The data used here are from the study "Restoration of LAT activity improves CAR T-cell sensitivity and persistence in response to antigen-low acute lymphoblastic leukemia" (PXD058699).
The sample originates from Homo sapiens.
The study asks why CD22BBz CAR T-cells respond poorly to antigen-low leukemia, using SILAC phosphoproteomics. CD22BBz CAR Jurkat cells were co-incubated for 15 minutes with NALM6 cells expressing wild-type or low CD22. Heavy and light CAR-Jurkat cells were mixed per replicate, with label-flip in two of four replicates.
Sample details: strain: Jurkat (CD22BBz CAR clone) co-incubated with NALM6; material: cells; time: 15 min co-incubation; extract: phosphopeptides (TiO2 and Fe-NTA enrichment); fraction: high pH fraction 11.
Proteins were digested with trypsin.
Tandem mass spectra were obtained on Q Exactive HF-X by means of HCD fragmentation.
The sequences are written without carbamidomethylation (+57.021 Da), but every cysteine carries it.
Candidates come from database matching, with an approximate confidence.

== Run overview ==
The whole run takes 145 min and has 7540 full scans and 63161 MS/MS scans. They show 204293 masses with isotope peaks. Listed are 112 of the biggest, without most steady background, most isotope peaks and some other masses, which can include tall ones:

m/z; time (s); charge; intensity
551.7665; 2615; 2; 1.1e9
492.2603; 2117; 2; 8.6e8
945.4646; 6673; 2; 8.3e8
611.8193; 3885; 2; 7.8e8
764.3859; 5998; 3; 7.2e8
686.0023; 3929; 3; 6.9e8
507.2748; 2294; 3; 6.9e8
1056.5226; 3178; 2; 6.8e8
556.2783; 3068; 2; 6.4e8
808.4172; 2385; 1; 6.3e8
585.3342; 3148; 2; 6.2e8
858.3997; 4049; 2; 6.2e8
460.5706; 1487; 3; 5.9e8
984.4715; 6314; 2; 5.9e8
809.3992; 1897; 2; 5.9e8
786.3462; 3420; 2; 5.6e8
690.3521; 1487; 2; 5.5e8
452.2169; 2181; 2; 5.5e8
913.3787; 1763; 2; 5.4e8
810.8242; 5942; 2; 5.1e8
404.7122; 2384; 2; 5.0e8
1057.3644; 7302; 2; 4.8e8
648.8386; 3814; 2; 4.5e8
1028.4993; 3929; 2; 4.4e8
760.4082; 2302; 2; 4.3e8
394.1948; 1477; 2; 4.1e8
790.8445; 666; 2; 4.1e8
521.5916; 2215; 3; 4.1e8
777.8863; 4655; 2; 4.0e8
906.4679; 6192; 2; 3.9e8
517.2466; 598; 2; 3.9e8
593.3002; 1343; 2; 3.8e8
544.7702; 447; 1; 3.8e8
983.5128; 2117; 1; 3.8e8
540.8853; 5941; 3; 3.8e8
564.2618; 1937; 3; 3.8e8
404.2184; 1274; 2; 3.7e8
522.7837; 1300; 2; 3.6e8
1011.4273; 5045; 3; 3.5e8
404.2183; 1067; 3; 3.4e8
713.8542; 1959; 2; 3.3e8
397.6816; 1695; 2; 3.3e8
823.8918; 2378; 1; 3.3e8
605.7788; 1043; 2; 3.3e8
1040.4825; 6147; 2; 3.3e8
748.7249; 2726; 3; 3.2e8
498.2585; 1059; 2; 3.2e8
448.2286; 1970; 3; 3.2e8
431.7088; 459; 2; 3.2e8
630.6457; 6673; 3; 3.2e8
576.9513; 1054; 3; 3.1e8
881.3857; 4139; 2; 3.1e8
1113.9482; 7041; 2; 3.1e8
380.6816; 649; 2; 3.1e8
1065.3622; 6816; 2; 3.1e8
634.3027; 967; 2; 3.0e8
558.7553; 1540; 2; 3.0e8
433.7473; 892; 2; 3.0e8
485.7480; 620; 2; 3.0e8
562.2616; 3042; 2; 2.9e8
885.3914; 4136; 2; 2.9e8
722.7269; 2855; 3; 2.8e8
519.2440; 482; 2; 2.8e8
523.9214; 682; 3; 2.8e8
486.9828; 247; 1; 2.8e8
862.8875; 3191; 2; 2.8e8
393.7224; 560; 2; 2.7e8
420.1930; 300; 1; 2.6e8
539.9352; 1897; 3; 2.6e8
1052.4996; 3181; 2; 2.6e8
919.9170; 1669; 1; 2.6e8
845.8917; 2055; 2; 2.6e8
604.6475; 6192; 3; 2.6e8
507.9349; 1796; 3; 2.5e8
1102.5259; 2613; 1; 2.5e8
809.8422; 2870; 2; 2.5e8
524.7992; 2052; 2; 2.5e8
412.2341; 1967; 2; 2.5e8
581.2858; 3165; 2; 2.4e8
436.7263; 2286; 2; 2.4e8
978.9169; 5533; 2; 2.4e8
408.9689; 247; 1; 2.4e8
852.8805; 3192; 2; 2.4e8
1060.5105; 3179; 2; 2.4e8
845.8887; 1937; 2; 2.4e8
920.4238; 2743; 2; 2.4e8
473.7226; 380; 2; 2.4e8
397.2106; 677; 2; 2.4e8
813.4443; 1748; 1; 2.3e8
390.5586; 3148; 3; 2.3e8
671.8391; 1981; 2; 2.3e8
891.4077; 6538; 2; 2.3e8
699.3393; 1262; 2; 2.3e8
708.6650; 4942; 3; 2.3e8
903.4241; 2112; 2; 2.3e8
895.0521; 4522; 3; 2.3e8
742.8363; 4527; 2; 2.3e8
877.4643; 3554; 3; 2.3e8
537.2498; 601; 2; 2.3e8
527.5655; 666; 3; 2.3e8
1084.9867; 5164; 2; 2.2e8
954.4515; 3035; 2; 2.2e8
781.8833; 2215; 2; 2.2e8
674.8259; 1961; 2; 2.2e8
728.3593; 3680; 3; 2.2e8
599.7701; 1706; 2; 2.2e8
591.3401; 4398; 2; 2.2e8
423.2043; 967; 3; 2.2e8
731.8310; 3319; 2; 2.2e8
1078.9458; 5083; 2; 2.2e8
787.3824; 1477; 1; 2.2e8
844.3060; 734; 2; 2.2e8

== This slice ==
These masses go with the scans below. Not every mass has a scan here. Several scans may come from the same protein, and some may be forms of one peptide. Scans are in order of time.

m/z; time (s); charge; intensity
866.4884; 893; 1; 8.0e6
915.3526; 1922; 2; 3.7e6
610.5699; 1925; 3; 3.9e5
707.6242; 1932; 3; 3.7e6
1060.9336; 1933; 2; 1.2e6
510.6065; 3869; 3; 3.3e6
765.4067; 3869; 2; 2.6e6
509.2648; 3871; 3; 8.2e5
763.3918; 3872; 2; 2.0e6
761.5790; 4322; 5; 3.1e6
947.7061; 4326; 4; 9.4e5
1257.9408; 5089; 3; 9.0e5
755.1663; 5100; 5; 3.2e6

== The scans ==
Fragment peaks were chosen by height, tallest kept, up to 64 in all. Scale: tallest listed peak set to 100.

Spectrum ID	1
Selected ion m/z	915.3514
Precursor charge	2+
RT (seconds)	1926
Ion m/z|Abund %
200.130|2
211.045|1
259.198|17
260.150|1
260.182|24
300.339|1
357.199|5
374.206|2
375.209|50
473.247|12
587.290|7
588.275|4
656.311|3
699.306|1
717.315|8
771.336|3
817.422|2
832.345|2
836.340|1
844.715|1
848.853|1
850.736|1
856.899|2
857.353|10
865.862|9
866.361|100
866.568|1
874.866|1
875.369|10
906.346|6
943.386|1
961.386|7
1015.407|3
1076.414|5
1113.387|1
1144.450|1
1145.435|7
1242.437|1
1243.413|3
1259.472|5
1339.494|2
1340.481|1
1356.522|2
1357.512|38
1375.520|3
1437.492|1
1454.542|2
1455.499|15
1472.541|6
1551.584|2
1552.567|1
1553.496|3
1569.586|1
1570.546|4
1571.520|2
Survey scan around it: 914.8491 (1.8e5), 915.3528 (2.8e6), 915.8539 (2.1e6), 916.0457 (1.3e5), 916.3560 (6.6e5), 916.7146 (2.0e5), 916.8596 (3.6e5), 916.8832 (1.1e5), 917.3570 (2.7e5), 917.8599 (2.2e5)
Best candidate: R[+6.0201]PDPDS[+79.9663]DEDEDYER[+6.0201] (very high, 99%)
Fragment assignments:
473.247	y3
588.275	y4
717.315	y5
832.345	y6
961.386	y7
1076.414	y8
1243.413	y9
1455.499	y11
260.182	b2
375.209	b3
587.290	b5
1113.387	b9
1242.437	b10
699.306	y5-H2O
943.386	y7-H2O
1145.435	y9-H3PO4
1357.512	y11-H3PO4
1437.492	y11-H2O
1472.541	y12-H3PO4
1553.496	y12-NH3
1569.586	y13-H3PO4
357.199	b3-H2O
656.311	b6-H3PO4
771.336	b7-H3PO4
1015.407	b9-H3PO4
1144.450	b10-H3PO4
1259.472	b11-H3PO4
1551.584	b13-H3PO4
866.361	precursor-H3PO4++
906.346	precursor-H2O++

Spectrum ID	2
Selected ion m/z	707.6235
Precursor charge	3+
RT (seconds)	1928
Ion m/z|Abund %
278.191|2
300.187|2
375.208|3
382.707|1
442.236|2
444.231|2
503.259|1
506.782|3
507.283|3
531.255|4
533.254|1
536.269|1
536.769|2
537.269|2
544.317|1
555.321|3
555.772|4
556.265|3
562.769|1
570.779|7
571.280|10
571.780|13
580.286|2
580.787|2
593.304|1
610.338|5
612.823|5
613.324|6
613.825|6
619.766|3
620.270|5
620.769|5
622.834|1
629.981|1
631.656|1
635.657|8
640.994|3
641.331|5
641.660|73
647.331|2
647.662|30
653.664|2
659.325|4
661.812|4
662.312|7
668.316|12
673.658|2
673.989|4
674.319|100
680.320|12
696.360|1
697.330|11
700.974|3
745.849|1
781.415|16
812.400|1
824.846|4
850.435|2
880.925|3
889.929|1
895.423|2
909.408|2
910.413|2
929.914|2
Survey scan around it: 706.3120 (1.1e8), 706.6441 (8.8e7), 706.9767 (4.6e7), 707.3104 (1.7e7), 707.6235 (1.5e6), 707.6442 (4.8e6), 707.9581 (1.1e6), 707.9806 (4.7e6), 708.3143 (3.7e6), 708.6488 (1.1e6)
Best candidate: no confident match

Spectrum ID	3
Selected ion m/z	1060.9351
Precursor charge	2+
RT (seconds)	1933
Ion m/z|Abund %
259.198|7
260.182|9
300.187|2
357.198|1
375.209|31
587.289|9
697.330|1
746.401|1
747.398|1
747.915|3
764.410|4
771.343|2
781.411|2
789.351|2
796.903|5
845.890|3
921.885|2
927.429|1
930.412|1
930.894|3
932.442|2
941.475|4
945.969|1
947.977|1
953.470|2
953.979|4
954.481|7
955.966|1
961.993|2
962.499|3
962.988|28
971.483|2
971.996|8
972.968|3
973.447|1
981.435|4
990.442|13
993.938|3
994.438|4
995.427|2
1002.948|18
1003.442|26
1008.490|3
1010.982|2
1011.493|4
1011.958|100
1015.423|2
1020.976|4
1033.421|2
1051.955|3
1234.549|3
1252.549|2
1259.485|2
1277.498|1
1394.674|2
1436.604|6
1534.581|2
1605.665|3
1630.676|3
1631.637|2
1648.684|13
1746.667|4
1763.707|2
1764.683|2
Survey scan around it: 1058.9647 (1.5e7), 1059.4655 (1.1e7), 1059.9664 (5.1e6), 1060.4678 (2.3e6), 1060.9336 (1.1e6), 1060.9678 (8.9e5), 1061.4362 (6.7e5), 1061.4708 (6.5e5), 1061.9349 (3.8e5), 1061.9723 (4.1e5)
Against scan 1, this peptide measures about 291.17 Da heavier. Shared peaks include scan 1's b2, b3 and b5. Shifted by that mass: that scan's y3 to 764.410 (y5 here), y7 to 1252.549 (y9 here), y9 to 1534.581 (y11 here), y11 to 1746.667 (y13 here).
Best candidate: R[+6.0201]PDPDS[+79.9663]DEDEDYER[+6.0201]ER[+6.0201] (very high, 99%)
Fragment assignments:
764.410	y5
1252.549	y9
1534.581	y11
1746.667	y13
260.182	b2
375.209	b3
587.289	b5
746.401	y5-H2O
1234.549	y9-H2O
1436.604	y11-H3PO4
1648.684	y13-H3PO4
1763.707	y14-H3PO4
357.198	b3-H2O
771.343	b7-H3PO4
1259.485	b11-H3PO4
921.885	b15-H3PO4++

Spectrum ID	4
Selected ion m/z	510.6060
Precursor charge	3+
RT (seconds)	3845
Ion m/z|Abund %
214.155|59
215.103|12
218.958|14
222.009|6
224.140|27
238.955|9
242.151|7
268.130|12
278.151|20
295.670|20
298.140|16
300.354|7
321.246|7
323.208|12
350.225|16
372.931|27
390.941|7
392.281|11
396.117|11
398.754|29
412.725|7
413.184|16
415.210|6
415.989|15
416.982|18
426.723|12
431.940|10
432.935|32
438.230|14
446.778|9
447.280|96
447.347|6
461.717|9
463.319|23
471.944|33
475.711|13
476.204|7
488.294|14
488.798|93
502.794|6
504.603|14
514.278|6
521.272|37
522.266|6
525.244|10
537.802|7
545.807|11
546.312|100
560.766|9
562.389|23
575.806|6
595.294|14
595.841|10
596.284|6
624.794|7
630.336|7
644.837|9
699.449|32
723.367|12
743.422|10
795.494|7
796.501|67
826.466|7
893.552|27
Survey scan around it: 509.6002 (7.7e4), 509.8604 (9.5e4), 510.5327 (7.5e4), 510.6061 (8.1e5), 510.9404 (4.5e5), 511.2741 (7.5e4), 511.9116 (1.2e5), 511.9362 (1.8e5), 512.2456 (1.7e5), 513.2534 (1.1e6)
Best candidate: QIVDT[+79.9663]PPHVAAGLK[+4.0251] (very high, 99%)
Fragment assignments:
321.246	y3
392.281	y4
463.319	y5
562.389	y6
699.449	y7
350.225	y7++
796.501	y8
398.754	y8++
893.552	y9
447.280	y9++
595.294	y11++
644.837	y12++
242.151	b2
488.798	y10-H3PO4++
546.312	y11-H3PO4++
595.841	y12-H3PO4++
224.140	b2-H2O
323.208	b3-H2O
438.230	b4-H2O
475.711	b8-H2O++
476.204	b8-NH3++
525.244	b9-H2O++
560.766	b10-H2O++
596.284	b11-H2O++
624.794	b12-H2O++
214.155	a2
504.603	precursor-H2O+++
215.103	int(VD)
396.117	int(VDT[+79.9663])

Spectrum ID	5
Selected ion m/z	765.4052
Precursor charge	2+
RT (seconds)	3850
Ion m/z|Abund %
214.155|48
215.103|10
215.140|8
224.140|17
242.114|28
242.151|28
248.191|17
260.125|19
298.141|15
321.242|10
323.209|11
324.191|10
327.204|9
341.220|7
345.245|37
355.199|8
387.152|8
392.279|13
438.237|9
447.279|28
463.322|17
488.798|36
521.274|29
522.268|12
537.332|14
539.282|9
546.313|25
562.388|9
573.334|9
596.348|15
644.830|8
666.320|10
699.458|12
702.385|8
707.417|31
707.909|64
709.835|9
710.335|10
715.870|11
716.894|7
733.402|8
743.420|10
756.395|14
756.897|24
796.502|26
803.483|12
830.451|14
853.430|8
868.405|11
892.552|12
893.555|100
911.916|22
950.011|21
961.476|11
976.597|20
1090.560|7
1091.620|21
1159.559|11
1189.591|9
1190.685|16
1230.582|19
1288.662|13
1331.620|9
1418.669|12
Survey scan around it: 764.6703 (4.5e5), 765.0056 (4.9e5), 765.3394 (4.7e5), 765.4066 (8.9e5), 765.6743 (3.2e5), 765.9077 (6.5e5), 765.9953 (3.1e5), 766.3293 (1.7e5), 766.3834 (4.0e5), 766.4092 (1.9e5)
Same neutral mass as scan 4, at another charge and at about the same time. Shared peaks include scan 4's y4, y5, y6, y7, y8, y9, y9++ and y12++.
Best candidate: QIVDT[+79.9663]PPHVAAGLK[+4.0251] (very high, 99%)
Fragment assignments:
321.242	y3
392.279	y4
463.322	y5
562.388	y6
699.458	y7
796.502	y8
893.555	y9
447.279	y9++
1189.591	y11
1288.662	y12
644.830	y12++
242.151	b2
341.220	b3
976.597	y10-H3PO4
488.798	y10-H3PO4++
1091.620	y11-H3PO4
546.313	y11-H3PO4++
1190.685	y12-H3PO4
224.140	b2-H2O
323.209	b3-H2O
324.191	b3-NH3
438.237	b4-H2O
539.282	b5-H3PO4
733.402	b7-H3PO4
214.155	a2
756.395	precursor-H2O++
756.897	precursor-NH3++
215.103	int(VD)

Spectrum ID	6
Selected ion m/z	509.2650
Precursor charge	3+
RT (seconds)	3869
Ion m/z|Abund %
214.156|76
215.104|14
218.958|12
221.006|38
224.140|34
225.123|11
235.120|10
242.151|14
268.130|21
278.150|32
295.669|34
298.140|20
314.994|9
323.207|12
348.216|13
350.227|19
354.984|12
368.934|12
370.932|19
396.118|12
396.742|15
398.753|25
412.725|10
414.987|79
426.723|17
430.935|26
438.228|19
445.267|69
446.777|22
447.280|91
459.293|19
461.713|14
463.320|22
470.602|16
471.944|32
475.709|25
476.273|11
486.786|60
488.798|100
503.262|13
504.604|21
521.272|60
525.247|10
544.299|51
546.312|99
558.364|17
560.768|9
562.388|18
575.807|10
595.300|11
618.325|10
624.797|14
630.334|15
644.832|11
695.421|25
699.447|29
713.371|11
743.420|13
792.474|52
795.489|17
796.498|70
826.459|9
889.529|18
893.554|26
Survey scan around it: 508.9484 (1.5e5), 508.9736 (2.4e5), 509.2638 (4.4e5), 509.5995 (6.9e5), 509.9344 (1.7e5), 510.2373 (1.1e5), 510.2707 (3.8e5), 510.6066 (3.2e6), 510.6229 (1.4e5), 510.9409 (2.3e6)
Compared with scan 5, the neutral mass is about 4.02 Da lighter. Shared peaks include scan 5's b2. Shifted by that mass: scan 5's y5 to 459.293, y6 to 558.364, y7 to 695.421, y8 to 792.474, y9 to 889.529.
Best candidate: QIVDT[+79.9663]PPHVAAGLK (very high, 99%)
Fragment assignments:
459.293	y5
558.364	y6
695.421	y7
348.216	y7++
792.474	y8
396.742	y8++
889.529	y9
445.267	y9++
242.151	b2
486.786	y10-H3PO4++
544.299	y11-H3PO4++
224.140	b2-H2O
225.123	b2-NH3
323.207	b3-H2O
475.709	b8-H2O++
525.247	b9-H2O++
560.768	b10-H2O++
624.797	b12-H2O++
214.156	a2
503.262	precursor-H2O+++
396.118	int(VDT[+79.9663])

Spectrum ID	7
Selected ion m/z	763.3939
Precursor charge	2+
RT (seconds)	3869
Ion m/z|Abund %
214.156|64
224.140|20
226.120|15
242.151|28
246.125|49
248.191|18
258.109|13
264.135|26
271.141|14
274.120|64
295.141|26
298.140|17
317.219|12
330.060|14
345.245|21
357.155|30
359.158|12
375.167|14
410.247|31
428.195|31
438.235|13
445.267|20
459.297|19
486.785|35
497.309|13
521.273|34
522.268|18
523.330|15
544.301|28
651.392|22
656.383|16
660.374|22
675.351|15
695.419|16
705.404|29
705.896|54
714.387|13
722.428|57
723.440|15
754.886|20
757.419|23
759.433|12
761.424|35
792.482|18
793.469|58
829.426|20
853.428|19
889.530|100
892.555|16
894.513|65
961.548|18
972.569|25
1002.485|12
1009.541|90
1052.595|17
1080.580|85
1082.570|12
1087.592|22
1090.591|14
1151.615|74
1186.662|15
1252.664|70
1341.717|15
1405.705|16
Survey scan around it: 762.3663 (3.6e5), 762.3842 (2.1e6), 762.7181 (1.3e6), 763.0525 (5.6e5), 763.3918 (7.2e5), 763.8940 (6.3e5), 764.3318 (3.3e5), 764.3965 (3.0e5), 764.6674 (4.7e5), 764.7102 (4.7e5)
The same neutral mass as scan 6, in a different charge state and at about the same time. Recurring here: that scan's b2, y5, y7, y8, y9 and y9++.
Best candidate: QIVDT[+79.9663]PPHVAAGLK (very high, 99%)
Fragment assignments:
317.219	y3
459.297	y5
695.419	y7
792.482	y8
889.530	y9
445.267	y9++
242.151	b2
972.569	y10-H3PO4
486.785	y10-H3PO4++
1087.592	y11-H3PO4
544.301	y11-H3PO4++
1186.662	y12-H3PO4
224.140	b2-H2O
438.235	b4-H2O
214.156	a2
754.886	precursor-NH3++

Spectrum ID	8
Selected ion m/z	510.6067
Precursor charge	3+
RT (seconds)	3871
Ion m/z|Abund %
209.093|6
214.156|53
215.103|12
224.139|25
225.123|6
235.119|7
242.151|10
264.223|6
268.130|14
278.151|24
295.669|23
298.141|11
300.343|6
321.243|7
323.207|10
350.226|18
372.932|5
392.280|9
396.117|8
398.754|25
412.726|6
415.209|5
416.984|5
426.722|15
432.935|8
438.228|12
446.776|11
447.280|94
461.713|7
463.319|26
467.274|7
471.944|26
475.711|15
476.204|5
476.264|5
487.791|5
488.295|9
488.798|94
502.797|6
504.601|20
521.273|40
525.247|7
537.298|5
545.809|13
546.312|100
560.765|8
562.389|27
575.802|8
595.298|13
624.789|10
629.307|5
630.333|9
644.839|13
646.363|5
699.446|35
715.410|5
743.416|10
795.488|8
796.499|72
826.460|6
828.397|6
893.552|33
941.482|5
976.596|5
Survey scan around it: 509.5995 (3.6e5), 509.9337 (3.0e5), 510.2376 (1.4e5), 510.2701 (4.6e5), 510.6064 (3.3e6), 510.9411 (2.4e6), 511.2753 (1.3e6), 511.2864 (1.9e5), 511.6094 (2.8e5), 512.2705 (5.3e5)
The same precursor as scan 4 and at about the same time. The peaks in common include scan 4's y7, y7++, y8, y8++, y9, y9++, y11++ and y12++.
Best candidate: QIVDT[+79.9663]PPHVAAGLK[+4.0251] (very high, 99%)
Fragment assignments:
264.223	y2
321.243	y3
392.280	y4
463.319	y5
562.389	y6
699.446	y7
350.226	y7++
796.499	y8
398.754	y8++
893.552	y9
447.280	y9++
595.298	y11++
644.839	y12++
242.151	b2
976.596	y10-H3PO4
488.798	y10-H3PO4++
546.312	y11-H3PO4++
224.139	b2-H2O
225.123	b2-NH3
323.207	b3-H2O
475.711	b8-H2O++
476.204	b8-NH3++
525.247	b9-H2O++
560.765	b10-H2O++
624.789	b12-H2O++
214.156	a2
504.601	precursor-H2O+++
215.103	int(VD)
235.119	int(PH)
396.117	int(VDT[+79.9663])
476.264	int(PHVAA)

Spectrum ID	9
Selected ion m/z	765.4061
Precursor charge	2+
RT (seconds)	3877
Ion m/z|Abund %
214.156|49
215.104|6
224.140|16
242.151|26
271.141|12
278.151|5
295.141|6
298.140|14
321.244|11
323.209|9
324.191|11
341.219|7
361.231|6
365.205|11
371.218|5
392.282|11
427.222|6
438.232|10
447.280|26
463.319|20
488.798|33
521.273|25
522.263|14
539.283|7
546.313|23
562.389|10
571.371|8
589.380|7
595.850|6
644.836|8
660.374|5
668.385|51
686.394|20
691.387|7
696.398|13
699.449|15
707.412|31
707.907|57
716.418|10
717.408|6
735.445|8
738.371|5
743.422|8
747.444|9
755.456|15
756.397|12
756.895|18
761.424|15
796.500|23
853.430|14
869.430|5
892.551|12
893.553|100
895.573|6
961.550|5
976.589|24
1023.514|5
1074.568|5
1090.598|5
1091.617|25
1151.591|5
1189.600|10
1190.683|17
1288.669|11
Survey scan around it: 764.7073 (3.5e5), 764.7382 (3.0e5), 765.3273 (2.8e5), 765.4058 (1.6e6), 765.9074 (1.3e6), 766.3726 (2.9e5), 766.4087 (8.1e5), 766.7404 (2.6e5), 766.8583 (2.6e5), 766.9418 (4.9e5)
The same neutral mass as scan 8, in a different charge state and at about the same time. Recurring here: that scan's y4, y5, y6, y7, y8, y9, y9++ and y12++.
Best candidate: QIVDT[+79.9663]PPHVAAGLK[+4.0251] (very high, 99%)
Fragment assignments:
321.244	y3
392.282	y4
463.319	y5
562.389	y6
699.449	y7
796.500	y8
893.553	y9
447.280	y9++
1074.568	y10
1189.600	y11
1288.669	y12
644.836	y12++
242.151	b2
341.219	b3
976.589	y10-H3PO4
488.798	y10-H3PO4++
1091.617	y11-H3PO4
546.313	y11-H3PO4++
1190.683	y12-H3PO4
595.850	y12-H3PO4++
224.140	b2-H2O
323.209	b3-H2O
324.191	b3-NH3
438.232	b4-H2O
539.283	b5-H3PO4
214.156	a2
716.418	precursor-H3PO4++
756.397	precursor-H2O++
756.895	precursor-NH3++
215.104	int(VD)

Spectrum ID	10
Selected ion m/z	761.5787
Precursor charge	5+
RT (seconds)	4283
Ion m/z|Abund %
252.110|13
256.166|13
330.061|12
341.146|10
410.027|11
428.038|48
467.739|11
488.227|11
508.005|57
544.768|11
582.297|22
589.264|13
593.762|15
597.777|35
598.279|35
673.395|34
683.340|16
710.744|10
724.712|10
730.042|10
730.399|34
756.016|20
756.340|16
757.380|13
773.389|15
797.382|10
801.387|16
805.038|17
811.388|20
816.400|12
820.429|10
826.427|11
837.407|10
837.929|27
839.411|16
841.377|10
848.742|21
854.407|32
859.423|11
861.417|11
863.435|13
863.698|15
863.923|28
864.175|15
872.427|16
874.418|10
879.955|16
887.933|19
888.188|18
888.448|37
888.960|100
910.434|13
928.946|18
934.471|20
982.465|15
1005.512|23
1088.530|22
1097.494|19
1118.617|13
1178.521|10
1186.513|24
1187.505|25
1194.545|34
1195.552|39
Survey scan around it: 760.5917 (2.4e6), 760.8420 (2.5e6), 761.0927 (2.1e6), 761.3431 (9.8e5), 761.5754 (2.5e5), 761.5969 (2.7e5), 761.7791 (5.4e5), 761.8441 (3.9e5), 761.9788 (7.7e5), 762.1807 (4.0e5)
Best candidate: AAIPPPVYEEQDR[+6.0201]PR[+6.0201]S[+79.9663]PTGPSNSFLANM[+15.9949]GGTVAHK[+4.0251] (very low, 25%); else AAIPPPVY[+79.9663]EEQDR[+6.0201]PR[+6.0201]SPTGPSNSFLANM[+15.9949]GGTVAHK[+4.0251] (very low, 10%); else AAIPPPVYEEQDR[+6.0201]PR[+6.0201]SPTGPS[+79.9663]NSFLANM[+15.9949]GGTVAHK[+4.0251] (very low, 5%); else AAIPPPVYEEQDR[+6.0201]PR[+6.0201]SPTGPSNS[+79.9663]FLANM[+15.9949]GGTVAHK[+4.0251] (very low, 5%); else something else (low, 55%)
Fragment assignments (first sequence):
673.395	y7
820.429	y8
934.471	y9
467.739	y9++
1005.512	y10
256.166	b3

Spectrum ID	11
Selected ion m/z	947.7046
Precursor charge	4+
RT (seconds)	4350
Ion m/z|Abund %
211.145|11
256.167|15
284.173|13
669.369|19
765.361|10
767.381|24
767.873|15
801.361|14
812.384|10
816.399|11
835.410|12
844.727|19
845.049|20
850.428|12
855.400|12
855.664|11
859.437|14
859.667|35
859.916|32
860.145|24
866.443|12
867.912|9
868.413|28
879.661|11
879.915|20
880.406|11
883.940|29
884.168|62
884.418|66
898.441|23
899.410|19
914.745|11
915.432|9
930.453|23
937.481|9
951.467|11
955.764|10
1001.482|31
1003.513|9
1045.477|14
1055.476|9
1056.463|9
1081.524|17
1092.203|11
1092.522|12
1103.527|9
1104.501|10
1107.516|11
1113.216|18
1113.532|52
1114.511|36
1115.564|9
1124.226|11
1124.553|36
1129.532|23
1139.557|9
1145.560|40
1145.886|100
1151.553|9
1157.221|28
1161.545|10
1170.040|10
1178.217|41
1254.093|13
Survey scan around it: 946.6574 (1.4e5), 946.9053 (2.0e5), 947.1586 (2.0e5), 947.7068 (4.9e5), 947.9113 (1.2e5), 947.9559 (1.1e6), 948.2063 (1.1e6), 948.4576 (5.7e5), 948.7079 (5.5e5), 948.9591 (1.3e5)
Best candidate: AAIPPPVYEEQDRPRS[+79.9663]PTGPSNSFLANM[+15.9949]GGTVAHK (moderate, 75%); else AAIPPPVY[+79.9663]EEQDRPRSPTGPSNSFLANM[+15.9949]GGTVAHK (very low, 5%); else something else (very low, 20%)
Fragment assignments (first sequence):
284.173	y2
669.369	y7
816.399	y8
930.453	y9
1001.482	y10
951.467	y19++
1161.545	y22++
1113.532	y30+++
1145.886	y31+++
1178.217	y32+++
256.167	b3
1104.501	y21-NH3++

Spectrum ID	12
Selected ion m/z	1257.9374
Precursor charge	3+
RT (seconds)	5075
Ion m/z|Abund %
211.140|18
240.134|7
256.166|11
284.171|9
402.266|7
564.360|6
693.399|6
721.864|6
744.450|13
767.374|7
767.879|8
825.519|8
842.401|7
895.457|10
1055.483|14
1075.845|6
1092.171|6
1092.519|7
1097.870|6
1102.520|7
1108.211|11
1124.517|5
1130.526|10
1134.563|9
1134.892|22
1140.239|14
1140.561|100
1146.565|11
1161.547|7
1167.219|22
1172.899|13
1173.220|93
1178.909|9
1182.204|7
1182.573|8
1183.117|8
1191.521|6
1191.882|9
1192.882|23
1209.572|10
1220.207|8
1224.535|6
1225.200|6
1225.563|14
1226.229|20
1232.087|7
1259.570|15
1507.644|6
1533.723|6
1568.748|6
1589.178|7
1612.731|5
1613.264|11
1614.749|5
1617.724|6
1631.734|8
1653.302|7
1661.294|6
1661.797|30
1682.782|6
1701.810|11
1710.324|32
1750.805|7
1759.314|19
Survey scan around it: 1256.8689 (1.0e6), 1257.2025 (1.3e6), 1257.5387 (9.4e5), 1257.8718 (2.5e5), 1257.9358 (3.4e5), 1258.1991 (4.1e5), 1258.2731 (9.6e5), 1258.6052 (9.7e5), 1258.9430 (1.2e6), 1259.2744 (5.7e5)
Best candidate: AAIPPPVYEEQDRPRS[+79.9663]PTGPSNSFLANMGGTVAHK (very low, 30%); else AAIPPPVY[+79.9663]EEQDRPRSPTGPSNSFLANMGGTVAHK (very low, 10%); else AAIPPPVYEEQDRPRSPTGPSNS[+79.9663]FLANMGGTVAHK (very low, 5%); else AAIPPPVYEEQDRPRSPTGPS[+79.9663]NSFLANMGGTVAHK (very low, 5%); else something else (low, 50%)
Fragment assignments (first sequence):
284.171	y2
1533.723	y15
767.374	y15++
1613.264	y29++
1661.797	y30++
1710.324	y31++
256.166	b3
1661.294	y31-H3PO4++
1701.810	y31-NH3++
767.879	y15++ isotope

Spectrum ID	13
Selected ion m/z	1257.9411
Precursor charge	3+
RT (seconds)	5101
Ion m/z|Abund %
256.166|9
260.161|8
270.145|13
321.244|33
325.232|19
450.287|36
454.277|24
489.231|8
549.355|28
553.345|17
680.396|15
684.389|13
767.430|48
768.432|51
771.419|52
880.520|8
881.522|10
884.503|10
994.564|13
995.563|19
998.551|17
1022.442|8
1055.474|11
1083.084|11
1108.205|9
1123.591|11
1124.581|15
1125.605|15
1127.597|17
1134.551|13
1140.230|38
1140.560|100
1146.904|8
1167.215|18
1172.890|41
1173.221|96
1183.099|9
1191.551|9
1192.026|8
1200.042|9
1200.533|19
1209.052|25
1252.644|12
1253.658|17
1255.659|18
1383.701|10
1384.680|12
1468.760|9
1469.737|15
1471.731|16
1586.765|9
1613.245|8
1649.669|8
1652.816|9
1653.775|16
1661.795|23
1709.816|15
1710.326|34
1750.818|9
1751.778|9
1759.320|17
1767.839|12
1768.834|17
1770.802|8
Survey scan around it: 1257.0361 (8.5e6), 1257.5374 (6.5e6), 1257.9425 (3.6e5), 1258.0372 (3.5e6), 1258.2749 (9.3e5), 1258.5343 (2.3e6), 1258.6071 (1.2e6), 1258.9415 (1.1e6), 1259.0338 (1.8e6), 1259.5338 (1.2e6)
Best candidate: AAIPPPVYEEQDRPRS[+79.9663]PTGPSNSFLANMGGTVAHK (very low, 25%); else AAIPPPVYEEQDRPRSPTGPSNSFLANMGGT[+79.9663]VAHK (very low, 10%); else AAIPPPVY[+79.9663]EEQDRPRSPTGPSNSFLANMGGTVAHK (very low, 10%); else AAIPPPVYEEQDRPRSPTGPSNS[+79.9663]FLANMGGTVAHK (very low, 5%); else something else (low, 50%)
Fragment assignments (first sequence):
454.277	y4
1613.245	y29++
1661.795	y30++
1710.326	y31++
1172.890	y32+++
256.166	b3
1709.816	y32-H3PO4++
1173.221	y32+++ isotope

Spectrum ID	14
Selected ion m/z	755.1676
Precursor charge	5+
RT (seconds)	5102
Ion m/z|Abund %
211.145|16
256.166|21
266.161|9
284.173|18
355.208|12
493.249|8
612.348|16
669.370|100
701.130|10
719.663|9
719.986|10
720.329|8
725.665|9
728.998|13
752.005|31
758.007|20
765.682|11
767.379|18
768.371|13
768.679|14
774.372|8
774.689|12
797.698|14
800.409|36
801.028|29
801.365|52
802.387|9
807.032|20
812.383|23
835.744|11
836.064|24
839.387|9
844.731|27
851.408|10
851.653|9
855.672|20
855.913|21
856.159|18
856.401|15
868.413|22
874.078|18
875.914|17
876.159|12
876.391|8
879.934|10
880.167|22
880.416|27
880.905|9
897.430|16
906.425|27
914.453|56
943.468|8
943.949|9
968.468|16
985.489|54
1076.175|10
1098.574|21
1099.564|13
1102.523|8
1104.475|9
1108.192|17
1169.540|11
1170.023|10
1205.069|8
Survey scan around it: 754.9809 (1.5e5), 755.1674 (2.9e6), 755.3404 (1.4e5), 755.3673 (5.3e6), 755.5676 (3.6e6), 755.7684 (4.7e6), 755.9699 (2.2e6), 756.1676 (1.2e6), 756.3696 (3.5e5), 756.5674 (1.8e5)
Best candidate: AAIPPPVYEEQDRPRS[+79.9663]PTGPSNSFLANMGGTVAHK (high, 85%); else something else (very low, 15%)
Fragment assignments:
284.173	y2
355.208	y3
612.348	y6
669.370	y7
800.409	y8
914.453	y9
985.489	y10
493.249	y10++
1098.574	y11
767.379	y15++
943.468	y19++
1108.192	y30+++
256.166	b3
943.949	b16++
266.161	y2-H2O
897.430	y9-NH3
968.468	y10-NH3

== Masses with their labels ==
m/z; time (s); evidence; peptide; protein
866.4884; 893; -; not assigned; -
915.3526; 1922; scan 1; R[+6.0201]PDPDS[+79.9663]DEDEDYER[+6.0201]; RBM17
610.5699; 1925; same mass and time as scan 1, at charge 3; R[+6.0201]PDPDS[+79.9663]DEDEDYER[+6.0201]; RBM17
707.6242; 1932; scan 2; not assigned; -
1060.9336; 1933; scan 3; R[+6.0201]PDPDS[+79.9663]DEDEDYER[+6.0201]ER[+6.0201]; RBM17
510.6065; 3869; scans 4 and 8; QIVDT[+79.9663]PPHVAAGLK[+4.0251]; RBM17
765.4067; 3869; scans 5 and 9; QIVDT[+79.9663]PPHVAAGLK[+4.0251]; RBM17
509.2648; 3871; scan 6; QIVDT[+79.9663]PPHVAAGLK; RBM17
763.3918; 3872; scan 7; QIVDT[+79.9663]PPHVAAGLK; RBM17
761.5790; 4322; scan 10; AAIPPPVYEEQDR[+6.0201]PR[+6.0201]S[+79.9663]PTGPSNSFLANM[+15.9949]GGTVAHK[+4.0251] (only a guess); RBM17, if the peptide is right
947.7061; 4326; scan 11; AAIPPPVYEEQDRPRS[+79.9663]PTGPSNSFLANM[+15.9949]GGTVAHK (uncertain); RBM17, if the peptide is right
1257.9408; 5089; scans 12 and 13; AAIPPPVYEEQDRPRS[+79.9663]PTGPSNSFLANMGGTVAHK (only a guess); RBM17, if the peptide is right
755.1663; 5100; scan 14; AAIPPPVYEEQDRPRS[+79.9663]PTGPSNSFLANMGGTVAHK; RBM17

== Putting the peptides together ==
- Scans 1, 3, 4, 5, 6, 7, 8, 9 and 14: 4 peptides of Splicing factor 45 (RBM17, Q96I25). These scans cover residues 67-80, 150-165 and 207-241 of its 401 residues. Scans 10, 11, 12 and 13 may belong here too.